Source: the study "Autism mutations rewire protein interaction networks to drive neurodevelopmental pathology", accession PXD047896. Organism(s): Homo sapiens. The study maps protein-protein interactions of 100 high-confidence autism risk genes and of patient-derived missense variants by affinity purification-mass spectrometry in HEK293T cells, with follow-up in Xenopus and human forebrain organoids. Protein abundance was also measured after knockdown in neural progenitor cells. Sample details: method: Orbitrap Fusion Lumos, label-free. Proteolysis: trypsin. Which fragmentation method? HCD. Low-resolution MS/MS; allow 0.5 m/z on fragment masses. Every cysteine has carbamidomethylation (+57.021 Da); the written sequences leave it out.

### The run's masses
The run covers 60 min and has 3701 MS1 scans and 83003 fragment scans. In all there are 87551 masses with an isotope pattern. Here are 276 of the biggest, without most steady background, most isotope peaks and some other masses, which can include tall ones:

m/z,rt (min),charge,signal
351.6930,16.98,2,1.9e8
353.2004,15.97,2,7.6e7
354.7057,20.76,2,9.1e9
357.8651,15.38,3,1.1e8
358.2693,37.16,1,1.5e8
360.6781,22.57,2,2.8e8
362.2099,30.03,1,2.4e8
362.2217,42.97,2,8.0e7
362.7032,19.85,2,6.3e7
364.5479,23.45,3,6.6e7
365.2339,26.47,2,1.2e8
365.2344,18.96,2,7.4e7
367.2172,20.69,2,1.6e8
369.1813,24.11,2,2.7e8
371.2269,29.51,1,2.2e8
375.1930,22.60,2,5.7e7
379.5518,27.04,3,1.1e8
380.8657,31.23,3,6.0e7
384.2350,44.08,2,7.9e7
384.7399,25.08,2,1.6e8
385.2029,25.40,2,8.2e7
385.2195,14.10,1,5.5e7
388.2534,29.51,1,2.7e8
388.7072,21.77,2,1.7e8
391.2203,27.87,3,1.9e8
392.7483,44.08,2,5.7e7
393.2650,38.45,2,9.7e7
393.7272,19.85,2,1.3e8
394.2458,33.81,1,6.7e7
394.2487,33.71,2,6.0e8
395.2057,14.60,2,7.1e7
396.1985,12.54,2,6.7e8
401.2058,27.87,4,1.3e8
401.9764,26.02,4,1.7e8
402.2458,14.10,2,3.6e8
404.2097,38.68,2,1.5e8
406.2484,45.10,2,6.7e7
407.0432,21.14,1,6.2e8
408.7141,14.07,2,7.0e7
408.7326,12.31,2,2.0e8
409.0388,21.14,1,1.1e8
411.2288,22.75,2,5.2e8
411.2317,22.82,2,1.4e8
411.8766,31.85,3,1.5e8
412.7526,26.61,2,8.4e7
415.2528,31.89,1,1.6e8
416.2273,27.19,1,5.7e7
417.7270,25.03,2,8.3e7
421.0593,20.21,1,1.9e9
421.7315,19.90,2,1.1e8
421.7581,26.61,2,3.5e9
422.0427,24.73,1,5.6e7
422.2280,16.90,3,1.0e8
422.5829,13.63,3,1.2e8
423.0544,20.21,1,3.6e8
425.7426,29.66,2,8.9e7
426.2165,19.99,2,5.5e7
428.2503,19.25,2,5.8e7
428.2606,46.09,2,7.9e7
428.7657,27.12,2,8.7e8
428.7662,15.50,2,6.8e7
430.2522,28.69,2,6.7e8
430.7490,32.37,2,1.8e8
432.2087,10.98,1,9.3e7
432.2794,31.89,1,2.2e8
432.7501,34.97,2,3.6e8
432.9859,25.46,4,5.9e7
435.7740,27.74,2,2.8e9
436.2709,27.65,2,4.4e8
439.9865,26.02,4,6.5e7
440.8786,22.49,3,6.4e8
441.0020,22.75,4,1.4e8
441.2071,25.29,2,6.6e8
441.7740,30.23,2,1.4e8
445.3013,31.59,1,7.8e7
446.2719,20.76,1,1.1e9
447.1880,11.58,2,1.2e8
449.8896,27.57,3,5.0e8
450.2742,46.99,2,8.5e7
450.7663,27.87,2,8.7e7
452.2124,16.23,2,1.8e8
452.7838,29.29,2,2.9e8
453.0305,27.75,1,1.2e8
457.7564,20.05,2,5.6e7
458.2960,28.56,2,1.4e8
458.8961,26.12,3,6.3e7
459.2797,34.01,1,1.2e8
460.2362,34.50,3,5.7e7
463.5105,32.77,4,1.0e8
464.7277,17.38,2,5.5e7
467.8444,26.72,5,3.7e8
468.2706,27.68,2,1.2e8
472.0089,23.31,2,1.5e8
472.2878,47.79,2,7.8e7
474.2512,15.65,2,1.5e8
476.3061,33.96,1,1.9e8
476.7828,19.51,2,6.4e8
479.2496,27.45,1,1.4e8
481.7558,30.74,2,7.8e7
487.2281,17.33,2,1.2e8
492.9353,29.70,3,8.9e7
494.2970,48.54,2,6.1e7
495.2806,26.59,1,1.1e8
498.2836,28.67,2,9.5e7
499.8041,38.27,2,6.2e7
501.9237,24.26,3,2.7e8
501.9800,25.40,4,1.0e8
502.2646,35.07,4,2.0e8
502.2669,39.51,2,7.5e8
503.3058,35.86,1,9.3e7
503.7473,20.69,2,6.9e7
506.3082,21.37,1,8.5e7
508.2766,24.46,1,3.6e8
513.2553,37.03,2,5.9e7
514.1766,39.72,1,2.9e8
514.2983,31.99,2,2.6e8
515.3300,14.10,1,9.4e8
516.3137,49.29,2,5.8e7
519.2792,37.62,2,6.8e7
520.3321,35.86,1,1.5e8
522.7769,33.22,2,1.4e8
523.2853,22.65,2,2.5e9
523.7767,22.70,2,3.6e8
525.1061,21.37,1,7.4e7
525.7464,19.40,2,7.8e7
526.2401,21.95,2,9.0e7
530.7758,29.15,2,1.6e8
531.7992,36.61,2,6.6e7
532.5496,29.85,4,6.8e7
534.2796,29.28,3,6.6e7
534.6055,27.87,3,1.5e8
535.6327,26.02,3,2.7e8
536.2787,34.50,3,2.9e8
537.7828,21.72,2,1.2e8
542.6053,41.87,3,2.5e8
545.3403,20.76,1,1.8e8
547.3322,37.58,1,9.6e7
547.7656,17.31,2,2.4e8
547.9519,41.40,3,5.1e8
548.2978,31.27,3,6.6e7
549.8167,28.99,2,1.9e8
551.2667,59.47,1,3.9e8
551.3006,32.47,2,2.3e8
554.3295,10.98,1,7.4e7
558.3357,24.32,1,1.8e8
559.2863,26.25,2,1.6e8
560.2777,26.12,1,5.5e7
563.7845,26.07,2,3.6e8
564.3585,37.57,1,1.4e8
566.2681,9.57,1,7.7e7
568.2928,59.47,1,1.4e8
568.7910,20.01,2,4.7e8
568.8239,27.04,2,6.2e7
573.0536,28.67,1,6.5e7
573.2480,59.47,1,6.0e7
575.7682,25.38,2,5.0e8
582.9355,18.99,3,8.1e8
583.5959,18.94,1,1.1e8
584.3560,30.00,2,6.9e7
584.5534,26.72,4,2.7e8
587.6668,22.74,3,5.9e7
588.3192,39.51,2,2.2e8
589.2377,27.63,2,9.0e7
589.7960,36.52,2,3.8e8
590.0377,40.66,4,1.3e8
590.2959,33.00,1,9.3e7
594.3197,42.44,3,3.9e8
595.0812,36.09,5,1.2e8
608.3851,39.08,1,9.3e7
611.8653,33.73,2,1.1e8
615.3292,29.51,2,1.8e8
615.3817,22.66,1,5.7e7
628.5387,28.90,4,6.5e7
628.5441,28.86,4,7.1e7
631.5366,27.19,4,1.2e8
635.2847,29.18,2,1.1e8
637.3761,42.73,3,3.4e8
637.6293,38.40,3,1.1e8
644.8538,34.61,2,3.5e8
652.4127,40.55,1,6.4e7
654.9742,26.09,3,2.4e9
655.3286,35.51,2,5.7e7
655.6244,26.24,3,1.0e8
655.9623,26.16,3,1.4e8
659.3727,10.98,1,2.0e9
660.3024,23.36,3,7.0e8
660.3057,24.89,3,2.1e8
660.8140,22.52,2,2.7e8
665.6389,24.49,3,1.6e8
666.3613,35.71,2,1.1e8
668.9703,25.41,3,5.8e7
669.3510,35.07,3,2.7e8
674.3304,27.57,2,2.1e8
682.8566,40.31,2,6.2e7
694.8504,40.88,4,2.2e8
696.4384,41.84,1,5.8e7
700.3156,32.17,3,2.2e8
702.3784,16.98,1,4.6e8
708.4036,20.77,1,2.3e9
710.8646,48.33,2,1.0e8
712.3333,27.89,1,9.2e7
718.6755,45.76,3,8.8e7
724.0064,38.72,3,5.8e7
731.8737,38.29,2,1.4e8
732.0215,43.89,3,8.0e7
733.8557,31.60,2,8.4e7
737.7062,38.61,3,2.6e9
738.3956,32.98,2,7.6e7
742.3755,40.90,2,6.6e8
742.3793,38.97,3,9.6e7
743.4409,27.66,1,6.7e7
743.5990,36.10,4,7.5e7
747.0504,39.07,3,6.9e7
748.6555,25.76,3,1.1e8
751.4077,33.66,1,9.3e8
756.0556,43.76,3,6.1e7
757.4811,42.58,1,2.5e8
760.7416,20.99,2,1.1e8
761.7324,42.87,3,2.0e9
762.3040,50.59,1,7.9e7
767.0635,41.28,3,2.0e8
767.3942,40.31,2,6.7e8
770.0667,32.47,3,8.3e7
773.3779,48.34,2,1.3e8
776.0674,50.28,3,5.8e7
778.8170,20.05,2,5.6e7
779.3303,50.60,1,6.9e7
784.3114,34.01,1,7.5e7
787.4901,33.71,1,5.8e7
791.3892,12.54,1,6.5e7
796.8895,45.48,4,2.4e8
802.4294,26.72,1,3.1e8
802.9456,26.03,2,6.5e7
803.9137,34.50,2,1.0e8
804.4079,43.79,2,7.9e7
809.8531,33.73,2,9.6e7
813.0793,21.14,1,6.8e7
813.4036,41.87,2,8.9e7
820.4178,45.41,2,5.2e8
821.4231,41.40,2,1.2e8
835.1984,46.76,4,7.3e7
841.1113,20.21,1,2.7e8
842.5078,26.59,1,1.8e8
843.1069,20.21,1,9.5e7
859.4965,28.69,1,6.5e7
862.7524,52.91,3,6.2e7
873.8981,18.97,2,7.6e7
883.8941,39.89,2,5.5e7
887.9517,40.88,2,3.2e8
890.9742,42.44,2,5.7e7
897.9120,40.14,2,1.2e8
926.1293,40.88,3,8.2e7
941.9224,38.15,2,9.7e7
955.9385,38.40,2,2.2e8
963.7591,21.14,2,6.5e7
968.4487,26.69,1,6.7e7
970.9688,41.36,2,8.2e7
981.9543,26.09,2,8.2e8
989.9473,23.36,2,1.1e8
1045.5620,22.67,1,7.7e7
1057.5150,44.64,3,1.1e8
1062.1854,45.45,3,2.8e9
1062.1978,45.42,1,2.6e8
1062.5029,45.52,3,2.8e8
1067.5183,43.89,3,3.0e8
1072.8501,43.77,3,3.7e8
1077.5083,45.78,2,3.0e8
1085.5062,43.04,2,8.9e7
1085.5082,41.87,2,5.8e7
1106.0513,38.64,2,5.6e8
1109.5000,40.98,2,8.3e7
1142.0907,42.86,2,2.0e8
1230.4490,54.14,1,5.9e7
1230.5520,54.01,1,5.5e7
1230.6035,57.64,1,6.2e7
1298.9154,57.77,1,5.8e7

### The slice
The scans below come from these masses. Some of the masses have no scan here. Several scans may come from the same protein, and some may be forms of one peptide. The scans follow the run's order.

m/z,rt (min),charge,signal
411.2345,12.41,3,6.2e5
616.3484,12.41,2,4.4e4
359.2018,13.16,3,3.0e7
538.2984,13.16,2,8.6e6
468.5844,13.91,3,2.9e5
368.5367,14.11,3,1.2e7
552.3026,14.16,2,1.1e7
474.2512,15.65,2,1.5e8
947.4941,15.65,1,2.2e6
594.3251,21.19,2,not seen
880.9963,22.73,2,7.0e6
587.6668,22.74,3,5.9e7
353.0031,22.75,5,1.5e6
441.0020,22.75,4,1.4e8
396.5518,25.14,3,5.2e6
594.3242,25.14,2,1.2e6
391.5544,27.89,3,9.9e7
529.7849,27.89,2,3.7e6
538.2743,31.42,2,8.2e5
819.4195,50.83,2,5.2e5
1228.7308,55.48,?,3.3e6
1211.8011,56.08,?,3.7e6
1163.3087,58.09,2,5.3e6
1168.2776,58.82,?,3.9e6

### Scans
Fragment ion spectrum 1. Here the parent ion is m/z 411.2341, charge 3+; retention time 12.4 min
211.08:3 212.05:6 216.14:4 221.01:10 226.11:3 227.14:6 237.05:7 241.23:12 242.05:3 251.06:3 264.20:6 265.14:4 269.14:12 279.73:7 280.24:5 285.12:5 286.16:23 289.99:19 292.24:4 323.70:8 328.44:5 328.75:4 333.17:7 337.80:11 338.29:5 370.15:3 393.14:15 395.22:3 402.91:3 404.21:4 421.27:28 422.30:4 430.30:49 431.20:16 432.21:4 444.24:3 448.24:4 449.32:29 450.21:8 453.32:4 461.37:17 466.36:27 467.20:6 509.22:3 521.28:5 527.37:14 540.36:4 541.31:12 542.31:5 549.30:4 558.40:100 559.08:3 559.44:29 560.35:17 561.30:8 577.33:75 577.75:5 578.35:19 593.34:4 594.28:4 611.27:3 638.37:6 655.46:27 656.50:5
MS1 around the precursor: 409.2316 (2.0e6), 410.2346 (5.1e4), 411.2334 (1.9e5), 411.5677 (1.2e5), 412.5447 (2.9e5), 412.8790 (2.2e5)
Best candidate: REYKPPGTRK, confident, 99%
Ions assigned: 269.14 -> b2-NH3+, 286.16 -> b2+, 337.80 -> b5++, 421.27 -> a3+, 449.32 -> b3+, 450.21 -> b3+ isotope, 461.37 -> y4+, 558.40 -> y5+, 577.33 -> b4+, 655.46 -> y6+, 656.50 -> y6+ isotope

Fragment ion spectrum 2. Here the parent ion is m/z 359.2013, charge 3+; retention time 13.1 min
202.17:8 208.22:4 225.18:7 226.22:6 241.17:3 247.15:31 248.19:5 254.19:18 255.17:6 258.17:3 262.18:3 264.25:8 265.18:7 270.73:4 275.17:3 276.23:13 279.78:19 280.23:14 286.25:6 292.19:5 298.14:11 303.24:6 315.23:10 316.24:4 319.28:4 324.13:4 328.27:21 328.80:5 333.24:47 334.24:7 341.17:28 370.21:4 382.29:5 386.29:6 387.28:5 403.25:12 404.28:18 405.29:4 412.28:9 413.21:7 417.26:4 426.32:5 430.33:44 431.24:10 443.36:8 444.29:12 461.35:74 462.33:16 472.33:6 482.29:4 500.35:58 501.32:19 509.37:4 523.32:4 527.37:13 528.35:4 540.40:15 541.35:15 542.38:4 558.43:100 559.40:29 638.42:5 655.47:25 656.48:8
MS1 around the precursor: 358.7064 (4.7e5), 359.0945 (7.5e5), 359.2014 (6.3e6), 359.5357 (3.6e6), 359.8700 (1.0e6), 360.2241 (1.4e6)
Compared with scan 1, this peptide measures about 156.10 Da lighter. The peaks in common include that scan's y4+, y5+ and y6+.
Best candidate: EYKPPGTRK, confident, 98%
Ions assigned: 279.78 -> y5++, 303.24 -> y2+, 403.25 -> b3-H2O+, 404.28 -> y3+, 405.29 -> y3+ isotope, 461.35 -> y4+, 462.33 -> y4+ isotope, 558.43 -> y5+, 559.40 -> y5+ isotope, 655.47 -> y6+, 656.48 -> y6+ isotope

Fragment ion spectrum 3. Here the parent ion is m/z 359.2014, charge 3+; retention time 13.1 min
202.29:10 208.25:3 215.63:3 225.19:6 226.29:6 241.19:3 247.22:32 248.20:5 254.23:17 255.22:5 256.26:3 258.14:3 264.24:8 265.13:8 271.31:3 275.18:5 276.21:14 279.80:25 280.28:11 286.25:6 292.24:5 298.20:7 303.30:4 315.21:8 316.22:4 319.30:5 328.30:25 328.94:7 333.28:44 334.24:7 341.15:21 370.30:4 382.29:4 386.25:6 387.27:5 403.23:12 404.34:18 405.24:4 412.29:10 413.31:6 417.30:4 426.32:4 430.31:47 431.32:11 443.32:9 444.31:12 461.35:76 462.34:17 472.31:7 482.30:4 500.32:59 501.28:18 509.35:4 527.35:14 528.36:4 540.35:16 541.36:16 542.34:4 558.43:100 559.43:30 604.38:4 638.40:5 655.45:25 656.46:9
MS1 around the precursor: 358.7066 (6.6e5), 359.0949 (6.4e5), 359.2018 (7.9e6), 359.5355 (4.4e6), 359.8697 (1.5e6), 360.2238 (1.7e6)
Same precursor as scan 2 and at about the same time. Recurring here: that scan's y2+, y3+, y4+, y5+, y5++ and y6+.
Best candidate: EYKPPGTRK, confident, 98%
Ions assigned: 265.13 -> a2+, 279.80 -> y5++, 303.30 -> y2+, 403.23 -> b3-H2O+, 404.34 -> y3+, 405.24 -> y3+ isotope, 461.35 -> y4+, 462.34 -> y4+ isotope, 558.43 -> y5+, 559.43 -> y5+ isotope, 655.45 -> y6+, 656.46 -> y6+ isotope

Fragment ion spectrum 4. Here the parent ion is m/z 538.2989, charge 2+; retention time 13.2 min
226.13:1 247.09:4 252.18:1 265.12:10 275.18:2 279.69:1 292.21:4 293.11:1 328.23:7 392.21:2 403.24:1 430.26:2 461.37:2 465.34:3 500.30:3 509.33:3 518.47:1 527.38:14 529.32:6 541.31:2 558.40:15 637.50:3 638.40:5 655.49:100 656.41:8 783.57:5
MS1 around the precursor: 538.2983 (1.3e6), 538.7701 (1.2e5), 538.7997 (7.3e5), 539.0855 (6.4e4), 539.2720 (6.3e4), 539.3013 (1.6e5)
Best candidate: EYKPPGTRK, confident, 99%
Ions assigned: 265.12 -> a2+, 275.18 -> b2-H2O+, 403.24 -> b3-H2O+, 500.30 -> b4-H2O+, 529.32 -> precursor-H2O++, 558.40 -> y5+, 637.50 -> y6-H2O+, 638.40 -> y6-NH3+, 655.49 -> y6+, 656.41 -> y6+ isotope, 783.57 -> y7+

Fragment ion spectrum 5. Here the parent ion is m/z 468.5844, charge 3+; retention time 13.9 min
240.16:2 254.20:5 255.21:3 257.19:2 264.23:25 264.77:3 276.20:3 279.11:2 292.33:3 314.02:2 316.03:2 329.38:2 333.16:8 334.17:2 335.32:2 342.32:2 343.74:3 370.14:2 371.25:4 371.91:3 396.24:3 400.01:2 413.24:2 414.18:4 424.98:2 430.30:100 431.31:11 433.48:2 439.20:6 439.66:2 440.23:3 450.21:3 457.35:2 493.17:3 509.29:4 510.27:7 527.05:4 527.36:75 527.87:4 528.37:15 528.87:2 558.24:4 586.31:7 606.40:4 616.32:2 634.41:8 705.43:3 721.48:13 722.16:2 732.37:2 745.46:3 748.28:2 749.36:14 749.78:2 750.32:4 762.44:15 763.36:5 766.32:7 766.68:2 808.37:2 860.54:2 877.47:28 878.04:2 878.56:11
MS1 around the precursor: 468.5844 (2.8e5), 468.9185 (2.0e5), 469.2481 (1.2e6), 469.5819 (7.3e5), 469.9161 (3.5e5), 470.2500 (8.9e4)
Best candidate: DGKREYKPPGTR, confident, 99%
Ions assigned: 264.23 -> y5++, 276.20 -> y2+, 333.16 -> y3+, 413.24 -> y4-NH3+, 430.30 -> y4+, 431.31 -> y4+ isotope, 457.35 -> b4+, 509.29 -> y5-H2O+, 510.27 -> y5-NH3+, 527.36 -> y5+, 586.31 -> b5+, 616.32 -> y10++, 749.36 -> b6+, 877.47 -> b7+

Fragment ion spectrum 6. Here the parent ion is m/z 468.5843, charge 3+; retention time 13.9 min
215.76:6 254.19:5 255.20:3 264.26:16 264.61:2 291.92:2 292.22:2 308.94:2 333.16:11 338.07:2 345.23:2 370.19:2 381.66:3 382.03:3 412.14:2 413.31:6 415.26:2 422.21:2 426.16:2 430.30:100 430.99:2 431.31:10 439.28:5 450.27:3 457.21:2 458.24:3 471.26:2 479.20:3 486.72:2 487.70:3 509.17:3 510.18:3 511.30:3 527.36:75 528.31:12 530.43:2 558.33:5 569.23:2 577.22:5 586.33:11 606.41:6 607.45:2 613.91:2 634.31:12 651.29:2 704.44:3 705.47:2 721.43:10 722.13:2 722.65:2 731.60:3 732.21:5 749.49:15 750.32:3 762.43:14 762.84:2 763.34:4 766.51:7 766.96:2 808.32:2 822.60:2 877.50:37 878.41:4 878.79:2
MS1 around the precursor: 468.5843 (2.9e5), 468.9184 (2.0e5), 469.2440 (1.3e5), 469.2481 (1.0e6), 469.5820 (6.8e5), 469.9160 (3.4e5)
Same precursor as scan 5 and at about the same time. Shared peaks include that scan's b4+, b5+, b6+, b7+, y3+, y4+, y5+ and y5++.
Best candidate: DGKREYKPPGTR, confident, 99%
Ions assigned: 264.26 -> y5++, 333.16 -> y3+, 413.31 -> y4-NH3+, 430.30 -> y4+, 457.21 -> b4+, 527.36 -> y5+, 528.31 -> y5+ isotope, 586.33 -> b5+, 721.43 -> a6+, 749.49 -> b6+, 750.32 -> b6+ isotope, 877.50 -> b7+, 878.41 -> b7+ isotope

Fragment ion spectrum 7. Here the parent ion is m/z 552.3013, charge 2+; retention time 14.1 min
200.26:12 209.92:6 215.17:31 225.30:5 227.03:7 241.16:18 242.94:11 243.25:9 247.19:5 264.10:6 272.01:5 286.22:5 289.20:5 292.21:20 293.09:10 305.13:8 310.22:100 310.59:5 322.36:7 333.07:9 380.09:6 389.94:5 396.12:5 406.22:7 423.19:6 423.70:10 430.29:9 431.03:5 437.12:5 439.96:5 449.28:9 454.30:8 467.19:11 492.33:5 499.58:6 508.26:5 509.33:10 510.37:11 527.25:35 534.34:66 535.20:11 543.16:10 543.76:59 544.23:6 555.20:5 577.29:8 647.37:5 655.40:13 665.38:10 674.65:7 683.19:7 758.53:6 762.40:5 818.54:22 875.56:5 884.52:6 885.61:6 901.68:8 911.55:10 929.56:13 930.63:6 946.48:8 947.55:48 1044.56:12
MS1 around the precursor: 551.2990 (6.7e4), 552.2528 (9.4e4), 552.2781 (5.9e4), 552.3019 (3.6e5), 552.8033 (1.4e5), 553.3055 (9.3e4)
Compared with scan 1, the neutral mass is about 128.09 Da lighter. Recurring here: that scan's b2+, b3+ and b4+. Shifted by that mass: that scan's y5+ to 430.29 (y4+ here), y6+ to 527.25 (y5+ here).
Best candidate: REYKPPGTR, confident, 99%
Ions assigned: 286.22 -> b2+, 430.29 -> y4+, 449.28 -> b3+, 509.33 -> y5-H2O+, 510.37 -> y5-NH3+, 527.25 -> y5+, 543.76 -> precursor-H2O++, 577.29 -> b4+, 655.40 -> y6+, 818.54 -> y7+, 911.55 -> b8-H2O+, 929.56 -> b8+, 930.63 -> b8+ isotope, 947.55 -> y8+

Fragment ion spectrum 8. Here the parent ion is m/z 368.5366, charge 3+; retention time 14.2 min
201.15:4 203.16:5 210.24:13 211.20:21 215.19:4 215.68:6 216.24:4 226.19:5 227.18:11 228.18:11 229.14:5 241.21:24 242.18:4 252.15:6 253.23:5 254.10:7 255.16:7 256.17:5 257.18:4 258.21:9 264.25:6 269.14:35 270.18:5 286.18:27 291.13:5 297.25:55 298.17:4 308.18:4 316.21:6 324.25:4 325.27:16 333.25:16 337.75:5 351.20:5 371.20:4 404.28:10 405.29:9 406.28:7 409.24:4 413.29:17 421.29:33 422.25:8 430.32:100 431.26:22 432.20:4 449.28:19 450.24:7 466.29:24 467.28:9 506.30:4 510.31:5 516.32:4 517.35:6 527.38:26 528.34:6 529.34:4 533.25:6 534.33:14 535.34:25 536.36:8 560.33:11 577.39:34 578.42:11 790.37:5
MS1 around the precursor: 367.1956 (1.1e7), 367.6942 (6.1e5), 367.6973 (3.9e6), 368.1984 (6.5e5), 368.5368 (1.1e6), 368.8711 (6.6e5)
The same neutral mass as scan 7, in a different charge state and at about the same time. The peaks in common include scan 7's b2+, b3+, b4+, y4+ and y5+.
Best candidate: REYKPPGTR, confident, 98%
Ions assigned: 215.68 -> y4++, 258.21 -> a2+ or y2-H2O+, 264.25 -> y5++, 269.14 -> b2-NH3+, 286.18 -> b2+, 333.25 -> y3+, 337.75 -> b5++, 413.29 -> y4-NH3+, 421.29 -> a3+, 430.32 -> y4+, 449.28 -> b3+, 450.24 -> b3+ isotope, 527.38 -> y5+, 528.34 -> y5+ isotope, 560.33 -> b4-NH3+, 577.39 -> b4+, 578.42 -> b4+ isotope

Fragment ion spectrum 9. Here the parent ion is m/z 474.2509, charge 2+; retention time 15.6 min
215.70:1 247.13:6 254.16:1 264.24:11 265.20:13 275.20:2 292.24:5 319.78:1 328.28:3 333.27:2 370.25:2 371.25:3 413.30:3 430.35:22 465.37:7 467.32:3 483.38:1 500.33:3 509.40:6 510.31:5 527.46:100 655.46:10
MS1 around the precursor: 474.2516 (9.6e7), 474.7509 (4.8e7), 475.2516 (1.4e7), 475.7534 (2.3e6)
Compared with scan 2, the neutral mass is about 128.09 Da lighter. Moved by the same mass: that scan's y4+ to 333.27 (y3+ here), y5+ to 430.35 (y4+ here), y6+ to 527.46 (y5+ here).
Best candidate: EYKPPGTR, confident, 99%
Ions assigned: 264.24 -> y5++, 265.20 -> a2+, 275.20 -> b2-H2O+, 333.27 -> y3+, 413.30 -> y4-NH3+, 430.35 -> y4+, 465.37 -> precursor-H2O++, 500.33 -> b4-H2O+, 509.40 -> y5-H2O+, 527.46 -> y5+, 655.46 -> y6+

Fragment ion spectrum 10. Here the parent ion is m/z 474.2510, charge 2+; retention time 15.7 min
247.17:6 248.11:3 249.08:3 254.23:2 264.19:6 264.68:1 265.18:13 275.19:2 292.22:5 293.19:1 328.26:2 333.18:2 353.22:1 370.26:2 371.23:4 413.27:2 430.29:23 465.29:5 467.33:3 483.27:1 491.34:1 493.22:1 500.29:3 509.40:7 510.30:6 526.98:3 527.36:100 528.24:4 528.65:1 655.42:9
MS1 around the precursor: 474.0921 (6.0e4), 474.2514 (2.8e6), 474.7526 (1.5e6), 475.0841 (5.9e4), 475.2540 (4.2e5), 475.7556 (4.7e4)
Same precursor as scan 9 and at about the same time. Recurring here: that scan's y3+, y4+, y5+, y5++ and y6+.
Best candidate: EYKPPGTR, confident, 99%
Ions assigned: 264.19 -> y5++, 265.18 -> a2+, 333.18 -> y3+, 413.27 -> y4-NH3+, 430.29 -> y4+, 465.29 -> precursor-H2O++, 500.29 -> b4-H2O+, 509.40 -> y5-H2O+, 527.36 -> y5+, 528.24 -> y5+ isotope, 655.42 -> y6+

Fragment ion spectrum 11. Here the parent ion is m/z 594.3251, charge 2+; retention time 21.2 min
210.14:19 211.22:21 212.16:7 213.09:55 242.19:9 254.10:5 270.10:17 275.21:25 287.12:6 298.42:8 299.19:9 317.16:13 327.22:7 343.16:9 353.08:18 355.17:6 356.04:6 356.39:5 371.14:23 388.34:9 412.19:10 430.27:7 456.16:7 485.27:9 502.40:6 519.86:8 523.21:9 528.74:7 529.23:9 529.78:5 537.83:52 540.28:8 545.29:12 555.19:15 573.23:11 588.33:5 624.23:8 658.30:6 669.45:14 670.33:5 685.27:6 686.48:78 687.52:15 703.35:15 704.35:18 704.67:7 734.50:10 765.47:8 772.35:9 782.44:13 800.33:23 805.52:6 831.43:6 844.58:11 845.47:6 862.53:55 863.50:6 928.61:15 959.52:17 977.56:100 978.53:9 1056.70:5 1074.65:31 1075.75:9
Best candidate: LPDGTW[Oxidation]NLKK, probable, 90%
Ions assigned: 211.22 -> b2+, 275.21 -> y2+, 355.17 -> a4+, 388.34 -> y3+, 485.27 -> y4-NH3+, 502.40 -> y4+, 537.83 -> y9++, 658.30 -> a6+, 686.48 -> b6+, 687.52 -> b6+ isotope, 704.35 -> y5+, 782.44 -> b7-H2O+, 800.33 -> b7+, 805.52 -> y6+, 862.53 -> y7+, 863.50 -> y7+ isotope, 959.52 -> y8-H2O+, 977.56 -> y8+, 978.53 -> y8+ isotope, 1056.70 -> y9-H2O+, 1074.65 -> y9+, 1075.75 -> y9+ isotope

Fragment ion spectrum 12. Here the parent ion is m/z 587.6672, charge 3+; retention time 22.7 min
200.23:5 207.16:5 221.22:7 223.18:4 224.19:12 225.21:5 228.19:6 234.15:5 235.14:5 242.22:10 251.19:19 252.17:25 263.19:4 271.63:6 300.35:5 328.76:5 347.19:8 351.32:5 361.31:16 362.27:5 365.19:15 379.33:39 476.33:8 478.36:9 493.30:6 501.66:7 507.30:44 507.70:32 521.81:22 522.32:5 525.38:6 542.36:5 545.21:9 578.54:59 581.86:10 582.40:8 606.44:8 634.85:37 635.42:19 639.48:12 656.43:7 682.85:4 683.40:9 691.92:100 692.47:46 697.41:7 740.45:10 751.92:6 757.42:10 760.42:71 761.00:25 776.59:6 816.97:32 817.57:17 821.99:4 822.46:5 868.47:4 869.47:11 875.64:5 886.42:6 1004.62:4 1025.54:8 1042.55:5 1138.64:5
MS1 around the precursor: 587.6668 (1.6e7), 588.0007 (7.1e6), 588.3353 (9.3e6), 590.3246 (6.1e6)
Best candidate: KLHNILGVETGGPGGRR, confident, 99%
Ions assigned: 223.18 -> y4++, 224.19 -> b2-H2O+, 242.22 -> b2+, 300.35 -> y6++, 328.76 -> y7++, 351.32 -> a3+, 361.31 -> b3-H2O+, 379.33 -> b3+ or y8++, 476.33 -> b4-NH3+, 507.30 -> y15+++, 521.81 -> y11++, 525.38 -> y5-NH3+, 542.36 -> y5+, 578.54 -> y12++, 606.44 -> b5+, 634.85 -> y13++, 639.48 -> y7-NH3+, 656.43 -> y7+, 691.92 -> y14++, 740.45 -> y8-NH3+, 757.42 -> y8+, 760.42 -> y15++, 776.59 -> b7+, 816.97 -> y16++, 868.47 -> y9-H2O+, 869.47 -> y9-NH3+, 875.64 -> b8+, 886.42 -> y9+, 1004.62 -> b9+, 1025.54 -> y11-NH3+, 1042.55 -> y11+, 1138.64 -> y12-NH3+

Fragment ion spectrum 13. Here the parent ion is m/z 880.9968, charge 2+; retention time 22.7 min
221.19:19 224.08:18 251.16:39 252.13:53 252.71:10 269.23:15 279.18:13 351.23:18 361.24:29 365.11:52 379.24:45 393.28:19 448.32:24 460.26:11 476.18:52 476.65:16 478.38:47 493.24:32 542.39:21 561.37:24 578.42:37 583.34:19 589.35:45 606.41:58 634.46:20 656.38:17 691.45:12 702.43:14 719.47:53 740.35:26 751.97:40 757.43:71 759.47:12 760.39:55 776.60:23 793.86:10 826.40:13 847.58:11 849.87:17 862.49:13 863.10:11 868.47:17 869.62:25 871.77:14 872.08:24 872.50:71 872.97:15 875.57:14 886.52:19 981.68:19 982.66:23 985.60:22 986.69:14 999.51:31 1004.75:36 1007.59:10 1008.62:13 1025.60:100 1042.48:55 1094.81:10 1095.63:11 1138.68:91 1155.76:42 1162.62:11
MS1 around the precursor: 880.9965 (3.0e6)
Same neutral mass as scan 12, at another charge and at about the same time. Recurring here: that scan's b8+, b9+, y5+, y7+, y8+, y9+, y11+ and y15++.
Best candidate: KLHNILGVETGGPGGRR, confident, 99%
Ions assigned: 351.23 -> a3+, 361.24 -> b3-H2O+, 379.24 -> b3+, 476.18 -> b4-NH3+, 493.24 -> b4+ or y10++, 542.39 -> y5+, 578.42 -> y12++ or a5+, 589.35 -> b5-NH3+, 606.41 -> b5+, 656.38 -> y7+, 691.45 -> a6+, 702.43 -> b6-NH3+, 719.47 -> b6+, 740.35 -> y8-NH3+, 757.43 -> y8+, 759.47 -> b7-NH3+, 760.39 -> y15++, 776.60 -> b7+, 847.58 -> a8+, 868.47 -> y9-H2O+, 872.08 -> precursor-H2O++, 875.57 -> b8+, 886.52 -> y9+, 985.60 -> y10+, 986.69 -> y10+ isotope, 1004.75 -> b9+, 1042.48 -> y11+, 1155.76 -> y12+, 1162.62 -> b11+

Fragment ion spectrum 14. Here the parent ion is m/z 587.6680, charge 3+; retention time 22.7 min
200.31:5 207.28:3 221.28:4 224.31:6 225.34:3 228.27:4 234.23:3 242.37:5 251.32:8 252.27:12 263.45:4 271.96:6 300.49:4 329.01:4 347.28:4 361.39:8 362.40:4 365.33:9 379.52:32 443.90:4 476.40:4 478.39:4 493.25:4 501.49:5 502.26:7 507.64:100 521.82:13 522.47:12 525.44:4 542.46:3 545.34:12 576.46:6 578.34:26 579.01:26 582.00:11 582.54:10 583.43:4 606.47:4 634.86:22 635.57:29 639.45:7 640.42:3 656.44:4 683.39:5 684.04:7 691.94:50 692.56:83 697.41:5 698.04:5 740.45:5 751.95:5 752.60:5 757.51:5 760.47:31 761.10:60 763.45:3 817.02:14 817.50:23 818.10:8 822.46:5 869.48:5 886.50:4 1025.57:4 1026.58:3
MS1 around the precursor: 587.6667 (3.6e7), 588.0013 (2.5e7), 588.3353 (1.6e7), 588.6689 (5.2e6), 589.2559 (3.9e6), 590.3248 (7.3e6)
The same precursor as scan 12 and at about the same time. The peaks in common include that scan's y8+, y9+, y11++, y13++, y14++, y15++, y15+++ and y16++.
Best candidate: KLHNILGVETGGPGGRR, confident, 99%
Ions assigned: 242.37 -> b2+, 379.52 -> y8++, 443.90 -> y9++, 507.64 -> y15+++, 521.82 -> y11++, 542.46 -> y5+, 578.34 -> y12++ or a5+, 606.47 -> b5+, 634.86 -> y13++, 656.44 -> y7+, 691.94 -> y14++, 757.51 -> y8+, 760.47 -> y15++, 817.02 -> y16++, 886.50 -> y9+

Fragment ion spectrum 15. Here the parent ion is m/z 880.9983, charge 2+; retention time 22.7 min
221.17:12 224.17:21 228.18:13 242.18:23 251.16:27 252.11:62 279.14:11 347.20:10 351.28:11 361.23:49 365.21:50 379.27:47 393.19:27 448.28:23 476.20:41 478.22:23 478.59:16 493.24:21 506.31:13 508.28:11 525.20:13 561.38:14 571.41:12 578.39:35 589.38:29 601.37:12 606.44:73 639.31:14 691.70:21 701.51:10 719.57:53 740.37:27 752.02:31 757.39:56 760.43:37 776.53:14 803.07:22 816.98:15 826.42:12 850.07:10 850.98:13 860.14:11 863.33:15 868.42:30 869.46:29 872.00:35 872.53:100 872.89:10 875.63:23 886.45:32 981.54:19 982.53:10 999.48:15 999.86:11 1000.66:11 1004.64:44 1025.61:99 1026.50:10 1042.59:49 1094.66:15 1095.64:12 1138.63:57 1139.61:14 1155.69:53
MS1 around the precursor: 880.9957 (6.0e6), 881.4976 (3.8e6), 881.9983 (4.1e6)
Same neutral mass as scan 14, in a different charge state and at about the same time. The peaks in common include that scan's b2+, b5+, y8+, y9+, y15++ and y16++.
Best candidate: KLHNILGVETGGPGGRR, confident, 99%
Ions assigned: 224.17 -> b2-H2O+, 242.18 -> b2+, 351.28 -> a3+, 361.23 -> b3-H2O+, 379.27 -> b3+, 493.24 -> b4+, 578.39 -> y12++ or a5+, 589.38 -> b5-NH3+, 606.44 -> b5+, 701.51 -> b6-H2O+, 719.57 -> b6+, 757.39 -> y8+, 760.43 -> y15++, 776.53 -> b7+, 816.98 -> y16++, 872.00 -> precursor-H2O++, 875.63 -> b8+, 886.45 -> y9+, 1004.64 -> b9+, 1042.59 -> y11+, 1155.69 -> y12+

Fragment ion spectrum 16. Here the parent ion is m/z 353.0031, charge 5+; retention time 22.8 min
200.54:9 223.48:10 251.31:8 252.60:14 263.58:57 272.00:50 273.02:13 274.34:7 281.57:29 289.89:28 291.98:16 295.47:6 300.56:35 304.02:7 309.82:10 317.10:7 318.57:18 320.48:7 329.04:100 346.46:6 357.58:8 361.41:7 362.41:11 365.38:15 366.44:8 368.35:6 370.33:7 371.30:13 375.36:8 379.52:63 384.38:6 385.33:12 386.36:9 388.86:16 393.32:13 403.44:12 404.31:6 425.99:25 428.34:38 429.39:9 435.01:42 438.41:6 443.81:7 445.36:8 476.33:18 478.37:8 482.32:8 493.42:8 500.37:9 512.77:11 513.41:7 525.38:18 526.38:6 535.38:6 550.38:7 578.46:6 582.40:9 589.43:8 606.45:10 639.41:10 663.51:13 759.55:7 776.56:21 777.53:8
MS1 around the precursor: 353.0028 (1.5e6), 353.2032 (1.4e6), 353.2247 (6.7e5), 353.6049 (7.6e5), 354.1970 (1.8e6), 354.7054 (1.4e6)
Same neutral mass as scan 12, in a different charge state and at about the same time. Recurring here: scan 12's b5+, b7+ and y6++.
Best candidate: KLHNILGVETGGPGGRR, confident, 99%
Ions assigned: 272.00 -> y5++, 300.56 -> y6++, 329.04 -> y7++ or y10+++, 379.52 -> y8++, 388.86 -> b7++, 438.41 -> b8++, 443.81 -> y9++, 445.36 -> y4+, 476.33 -> b4-NH3+, 493.42 -> y10++ or b4+, 589.43 -> b5-NH3+, 606.45 -> b5+, 776.56 -> b7+, 777.53 -> b7+ isotope

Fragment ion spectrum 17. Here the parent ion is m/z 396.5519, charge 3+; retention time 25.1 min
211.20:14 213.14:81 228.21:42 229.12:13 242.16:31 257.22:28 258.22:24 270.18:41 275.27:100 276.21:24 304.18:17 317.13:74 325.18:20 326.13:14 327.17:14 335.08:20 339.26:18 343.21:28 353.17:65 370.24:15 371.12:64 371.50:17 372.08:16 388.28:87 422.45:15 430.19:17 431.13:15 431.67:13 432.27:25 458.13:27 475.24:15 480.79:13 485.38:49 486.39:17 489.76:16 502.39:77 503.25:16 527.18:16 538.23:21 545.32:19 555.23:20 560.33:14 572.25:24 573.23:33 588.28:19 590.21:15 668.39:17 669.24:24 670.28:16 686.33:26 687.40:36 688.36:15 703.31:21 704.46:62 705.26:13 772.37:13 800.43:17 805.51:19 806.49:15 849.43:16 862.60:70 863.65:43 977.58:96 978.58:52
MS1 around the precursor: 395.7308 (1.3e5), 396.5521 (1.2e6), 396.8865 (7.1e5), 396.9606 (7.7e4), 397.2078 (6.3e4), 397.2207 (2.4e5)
The same neutral mass as scan 11, in a different charge state, but 4 min later. The peaks in common include that scan's b7+, y2+, y3+, y4+, y5+, y6+, y7+ and y8+.
Best candidate: LPDGTW[Oxidation]NLKK, probable, 90%
Ions assigned: 211.20 -> b2+, 257.22 -> y2-H2O+, 275.27 -> y2+, 388.28 -> y3+, 485.38 -> y4-NH3+, 486.39 -> y4-NH3+ isotope, 502.39 -> y4+, 503.25 -> y4+ isotope, 668.39 -> b6-H2O+, 686.33 -> b6+, 704.46 -> y5+, 800.43 -> b7+, 805.51 -> y6+, 862.60 -> y7+, 863.65 -> y7+ isotope, 977.58 -> y8+, 978.58 -> y8+ isotope

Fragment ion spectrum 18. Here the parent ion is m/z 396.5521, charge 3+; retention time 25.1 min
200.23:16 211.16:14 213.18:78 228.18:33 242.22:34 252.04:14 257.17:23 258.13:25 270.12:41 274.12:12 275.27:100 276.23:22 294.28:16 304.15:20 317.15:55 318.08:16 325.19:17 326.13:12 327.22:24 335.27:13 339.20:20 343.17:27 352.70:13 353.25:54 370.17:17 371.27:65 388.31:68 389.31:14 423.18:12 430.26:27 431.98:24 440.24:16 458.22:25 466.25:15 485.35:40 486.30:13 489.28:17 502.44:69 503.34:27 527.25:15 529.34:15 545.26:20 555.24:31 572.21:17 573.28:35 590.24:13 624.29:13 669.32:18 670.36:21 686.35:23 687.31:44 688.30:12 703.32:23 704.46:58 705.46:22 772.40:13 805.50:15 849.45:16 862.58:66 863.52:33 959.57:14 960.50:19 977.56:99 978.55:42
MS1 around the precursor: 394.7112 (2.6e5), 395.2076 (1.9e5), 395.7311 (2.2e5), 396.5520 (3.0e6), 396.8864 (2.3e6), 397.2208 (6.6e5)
Same precursor as scan 17 and at about the same time. Shared peaks include that scan's b6+, y2+, y3+, y4+, y5+, y6+, y7+ and y8+.
Best candidate: LPDGTW[Oxidation]NLKK, probable, 90%
Ions assigned: 211.16 -> b2+, 275.27 -> y2+, 352.70 -> y5++, 388.31 -> y3+, 389.31 -> y3+ isotope, 431.98 -> y7++, 466.25 -> b5-H2O+, 489.28 -> y8++, 502.44 -> y4+, 503.34 -> y4+ isotope, 686.35 -> b6+, 704.46 -> y5+, 705.46 -> y5+ isotope, 805.50 -> y6+, 862.58 -> y7+, 863.52 -> y7+ isotope, 959.57 -> y8-H2O+, 960.50 -> y8-NH3+, 977.56 -> y8+, 978.55 -> y8+ isotope

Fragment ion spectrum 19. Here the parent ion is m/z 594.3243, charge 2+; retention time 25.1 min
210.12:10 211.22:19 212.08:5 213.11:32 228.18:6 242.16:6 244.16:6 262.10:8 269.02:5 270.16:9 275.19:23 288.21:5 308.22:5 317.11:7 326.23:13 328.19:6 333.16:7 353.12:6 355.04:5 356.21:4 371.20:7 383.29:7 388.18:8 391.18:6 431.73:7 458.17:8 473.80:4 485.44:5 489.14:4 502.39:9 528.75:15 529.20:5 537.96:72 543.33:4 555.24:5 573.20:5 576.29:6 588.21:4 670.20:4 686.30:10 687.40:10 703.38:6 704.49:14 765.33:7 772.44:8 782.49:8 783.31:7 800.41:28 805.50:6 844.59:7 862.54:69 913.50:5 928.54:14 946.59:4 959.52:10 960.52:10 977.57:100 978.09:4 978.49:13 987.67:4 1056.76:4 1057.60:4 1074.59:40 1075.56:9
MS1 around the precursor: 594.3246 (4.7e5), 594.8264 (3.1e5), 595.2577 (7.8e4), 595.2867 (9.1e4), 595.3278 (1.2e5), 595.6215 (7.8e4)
Same neutral mass as scan 17, at another charge and at about the same time. The peaks in common include that scan's b6+, b7+, y2+, y4+, y5+, y6+, y7+ and y8+.
Best candidate: LPDGTW[Oxidation]NLKK, probable, 90%
Ions assigned: 211.22 -> b2+, 275.19 -> y2+, 308.22 -> b3-H2O+, 326.23 -> b3+, 383.29 -> b4+, 485.44 -> y4-NH3+, 502.39 -> y4+, 537.96 -> y9++, 686.30 -> b6+, 704.49 -> y5+, 772.44 -> a7+, 782.49 -> b7-H2O+, 800.41 -> b7+, 805.50 -> y6+, 844.59 -> y7-H2O+, 862.54 -> y7+, 913.50 -> b8+, 959.52 -> y8-H2O+, 960.52 -> y8-NH3+, 977.57 -> y8+, 1057.60 -> y9-NH3+, 1074.59 -> y9+, 1075.56 -> y9+ isotope

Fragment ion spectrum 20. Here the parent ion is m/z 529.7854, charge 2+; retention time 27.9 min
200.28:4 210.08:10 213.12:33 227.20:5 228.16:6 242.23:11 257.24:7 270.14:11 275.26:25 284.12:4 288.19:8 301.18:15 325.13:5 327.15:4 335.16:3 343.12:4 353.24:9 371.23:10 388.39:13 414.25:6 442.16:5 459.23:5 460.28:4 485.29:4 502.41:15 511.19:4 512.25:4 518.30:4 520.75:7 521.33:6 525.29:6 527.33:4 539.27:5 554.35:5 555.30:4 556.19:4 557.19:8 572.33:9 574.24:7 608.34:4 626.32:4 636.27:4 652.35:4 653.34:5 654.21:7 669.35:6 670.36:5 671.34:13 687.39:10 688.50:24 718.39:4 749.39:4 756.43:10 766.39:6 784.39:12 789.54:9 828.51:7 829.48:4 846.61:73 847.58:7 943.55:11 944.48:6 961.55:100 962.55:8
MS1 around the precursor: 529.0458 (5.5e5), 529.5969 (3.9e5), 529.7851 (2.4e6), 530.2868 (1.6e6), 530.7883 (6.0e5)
Against scan 17, this peptide measures about 129.08 Da lighter. Recurring here: that scan's y2+, y3+ and y4+. Moved by the same mass: that scan's b6+ to 557.19 (b5+ here), b7+ to 671.34 (b6+ here).
Best candidate: PDGTWNLKK, confident, 99%
Ions assigned: 213.12 -> b2+, 242.23 -> a3+, 257.24 -> y2-H2O+, 270.14 -> b3+, 275.26 -> y2+, 353.24 -> b4-H2O+, 371.23 -> b4+, 388.39 -> y3+, 502.41 -> y4+, 539.27 -> b5-H2O+, 557.19 -> b5+, 653.34 -> b6-H2O+, 654.21 -> b6-NH3+, 671.34 -> b6+, 688.50 -> y5+, 756.43 -> a7+, 766.39 -> b7-H2O+, 784.39 -> b7+, 789.54 -> y6+, 828.51 -> y7-H2O+, 846.61 -> y7+, 847.58 -> y7+ isotope, 943.55 -> y8-H2O+, 961.55 -> y8+, 962.55 -> y8+ isotope

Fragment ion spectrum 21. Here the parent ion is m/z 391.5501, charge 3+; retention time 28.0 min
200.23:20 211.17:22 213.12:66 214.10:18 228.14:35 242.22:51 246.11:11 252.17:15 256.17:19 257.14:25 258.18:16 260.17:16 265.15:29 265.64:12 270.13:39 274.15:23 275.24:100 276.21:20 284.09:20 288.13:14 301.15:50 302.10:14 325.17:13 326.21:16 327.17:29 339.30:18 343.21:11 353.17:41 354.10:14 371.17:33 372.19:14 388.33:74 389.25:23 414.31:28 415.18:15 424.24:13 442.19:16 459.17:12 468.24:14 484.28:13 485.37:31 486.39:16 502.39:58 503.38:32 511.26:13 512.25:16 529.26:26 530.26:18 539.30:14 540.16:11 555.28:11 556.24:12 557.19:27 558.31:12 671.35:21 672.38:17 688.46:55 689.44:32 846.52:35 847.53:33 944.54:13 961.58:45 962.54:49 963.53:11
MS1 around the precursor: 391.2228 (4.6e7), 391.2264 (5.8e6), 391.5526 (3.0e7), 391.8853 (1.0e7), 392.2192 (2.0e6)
Against scan 17, this peptide measures about 15.01 Da lighter. The peaks in common include scan 17's b2+, y2+ and y3+. Moved by the same mass: scan 17's y8+ to 962.54.
Best candidate: LPDGTWN[Deamidated]LKK, probable, 90%
Ions assigned: 211.17 -> b2+, 252.17 -> y4++, 275.24 -> y2+, 326.21 -> b3+, 388.33 -> y3+, 389.25 -> y3+ isotope, 424.24 -> y7++, 484.28 -> b5+, 485.37 -> y4-H2O+, 503.38 -> y4+, 962.54 -> y8+, 963.53 -> y8+ isotope

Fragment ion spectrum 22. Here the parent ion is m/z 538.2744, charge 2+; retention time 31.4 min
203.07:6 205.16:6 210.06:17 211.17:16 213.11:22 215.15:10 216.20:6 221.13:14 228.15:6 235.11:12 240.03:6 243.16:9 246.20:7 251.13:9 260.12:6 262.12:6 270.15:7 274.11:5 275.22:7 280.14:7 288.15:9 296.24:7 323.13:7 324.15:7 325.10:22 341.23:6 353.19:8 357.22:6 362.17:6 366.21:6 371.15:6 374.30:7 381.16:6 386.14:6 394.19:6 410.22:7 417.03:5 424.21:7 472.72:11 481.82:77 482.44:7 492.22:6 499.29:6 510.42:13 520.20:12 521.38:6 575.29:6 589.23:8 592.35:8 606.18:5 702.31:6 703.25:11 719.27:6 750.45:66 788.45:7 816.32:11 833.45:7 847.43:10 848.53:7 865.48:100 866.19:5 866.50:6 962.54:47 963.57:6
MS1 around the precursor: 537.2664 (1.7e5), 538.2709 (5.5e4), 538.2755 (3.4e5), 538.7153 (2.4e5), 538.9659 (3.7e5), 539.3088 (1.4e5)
Against scan 17, this peptide measures about 112.10 Da lighter. The peaks in common include scan 17's b2+. Moved by the same mass: scan 17's y5+ to 592.35 (y4+ here), y7+ to 750.45 (y6+ here), y8+ to 865.48 (y7+ here).
Best candidate: LPDGTW[Dioxidation]NLK, probable, 90%
Ions assigned: 211.17 -> b2+, 243.16 -> y2-NH3+, 357.22 -> y3-NH3+, 374.30 -> y3+, 481.82 -> y8++, 575.29 -> y4-NH3+, 592.35 -> y4+, 702.31 -> b6+, 750.45 -> y6+, 788.45 -> a7+, 816.32 -> b7+, 847.43 -> y7-H2O+, 865.48 -> y7+, 962.54 -> y8+, 963.57 -> y8+ isotope

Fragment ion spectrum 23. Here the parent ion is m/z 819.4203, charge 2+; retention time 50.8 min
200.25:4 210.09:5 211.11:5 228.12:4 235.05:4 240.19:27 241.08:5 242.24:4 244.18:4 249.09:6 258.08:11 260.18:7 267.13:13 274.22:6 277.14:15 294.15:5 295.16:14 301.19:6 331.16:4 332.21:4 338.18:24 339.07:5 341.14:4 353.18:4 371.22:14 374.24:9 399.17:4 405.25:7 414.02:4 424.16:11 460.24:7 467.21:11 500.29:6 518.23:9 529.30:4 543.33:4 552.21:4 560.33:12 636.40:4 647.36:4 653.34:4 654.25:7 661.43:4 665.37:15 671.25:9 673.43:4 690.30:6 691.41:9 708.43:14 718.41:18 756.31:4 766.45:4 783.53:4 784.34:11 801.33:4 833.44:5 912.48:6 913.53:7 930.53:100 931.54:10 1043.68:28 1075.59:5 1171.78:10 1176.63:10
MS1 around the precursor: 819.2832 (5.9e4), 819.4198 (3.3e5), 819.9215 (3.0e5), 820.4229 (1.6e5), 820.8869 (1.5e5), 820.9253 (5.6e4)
Best candidate: [Carbamyl]-FFEKLPDGTWNLK, probable, 85%
Ions assigned: 260.18 -> y2+, 338.18 -> b2+, 374.24 -> y3+, 467.21 -> b3+, 543.33 -> y4-NH3+, 560.33 -> y4+, 661.43 -> y5+, 690.30 -> b5-H2O+, 691.41 -> b5-NH3+, 708.43 -> b5+, 718.41 -> y6+, 833.44 -> y7+, 912.48 -> y8-H2O+, 913.53 -> y8-NH3+, 930.53 -> y8+, 931.54 -> y8+ isotope, 1043.68 -> y9+, 1171.78 -> y10+

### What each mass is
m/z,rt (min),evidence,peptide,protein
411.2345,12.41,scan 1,REYKPPGTRK,DYRK1A
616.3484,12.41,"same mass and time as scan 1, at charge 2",REYKPPGTRK,DYRK1A
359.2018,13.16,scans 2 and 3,EYKPPGTRK,DYRK1A
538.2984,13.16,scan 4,EYKPPGTRK,DYRK1A
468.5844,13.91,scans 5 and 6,DGKREYKPPGTR,DYRK1A
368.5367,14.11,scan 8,REYKPPGTR,DYRK1A
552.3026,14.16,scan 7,REYKPPGTR,DYRK1A
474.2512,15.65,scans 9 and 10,EYKPPGTR,DYRK1A
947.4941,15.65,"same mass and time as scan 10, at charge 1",EYKPPGTR,DYRK1A
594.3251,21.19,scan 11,LPDGTW[Oxidation]NLKK,DYRK1A
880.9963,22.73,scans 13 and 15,KLHNILGVETGGPGGRR,DYRK1A
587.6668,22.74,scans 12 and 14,KLHNILGVETGGPGGRR,DYRK1A
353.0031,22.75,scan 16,KLHNILGVETGGPGGRR,DYRK1A
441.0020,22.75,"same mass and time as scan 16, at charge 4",KLHNILGVETGGPGGRR,DYRK1A
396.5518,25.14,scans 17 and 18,LPDGTW[Oxidation]NLKK,DYRK1A
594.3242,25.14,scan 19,LPDGTW[Oxidation]NLKK,DYRK1A
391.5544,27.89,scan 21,LPDGTWN[Deamidated]LKK,DYRK1A
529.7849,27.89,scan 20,PDGTWNLKK,DYRK1A
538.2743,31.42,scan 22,LPDGTW[Dioxidation]NLK,DYRK1A
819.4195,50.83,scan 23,[Carbamyl]-FFEKLPDGTWNLK,DYRK1A
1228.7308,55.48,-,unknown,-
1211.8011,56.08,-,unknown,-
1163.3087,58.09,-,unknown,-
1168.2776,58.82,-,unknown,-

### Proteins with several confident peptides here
- Scans 1, 2, 3, 4, 5, 6, 7, 8, 9, 10, 11, 12, 13, 14, 15, 16, 17, 18, 19, 20, 21, 22 and 23: 10 peptides of Dual specificity tyrosine-phosphorylation-regulated kinase 1A (DYRK1A, Q13627). These scans cover residues 394-407 and 410-438 of its 763 residues.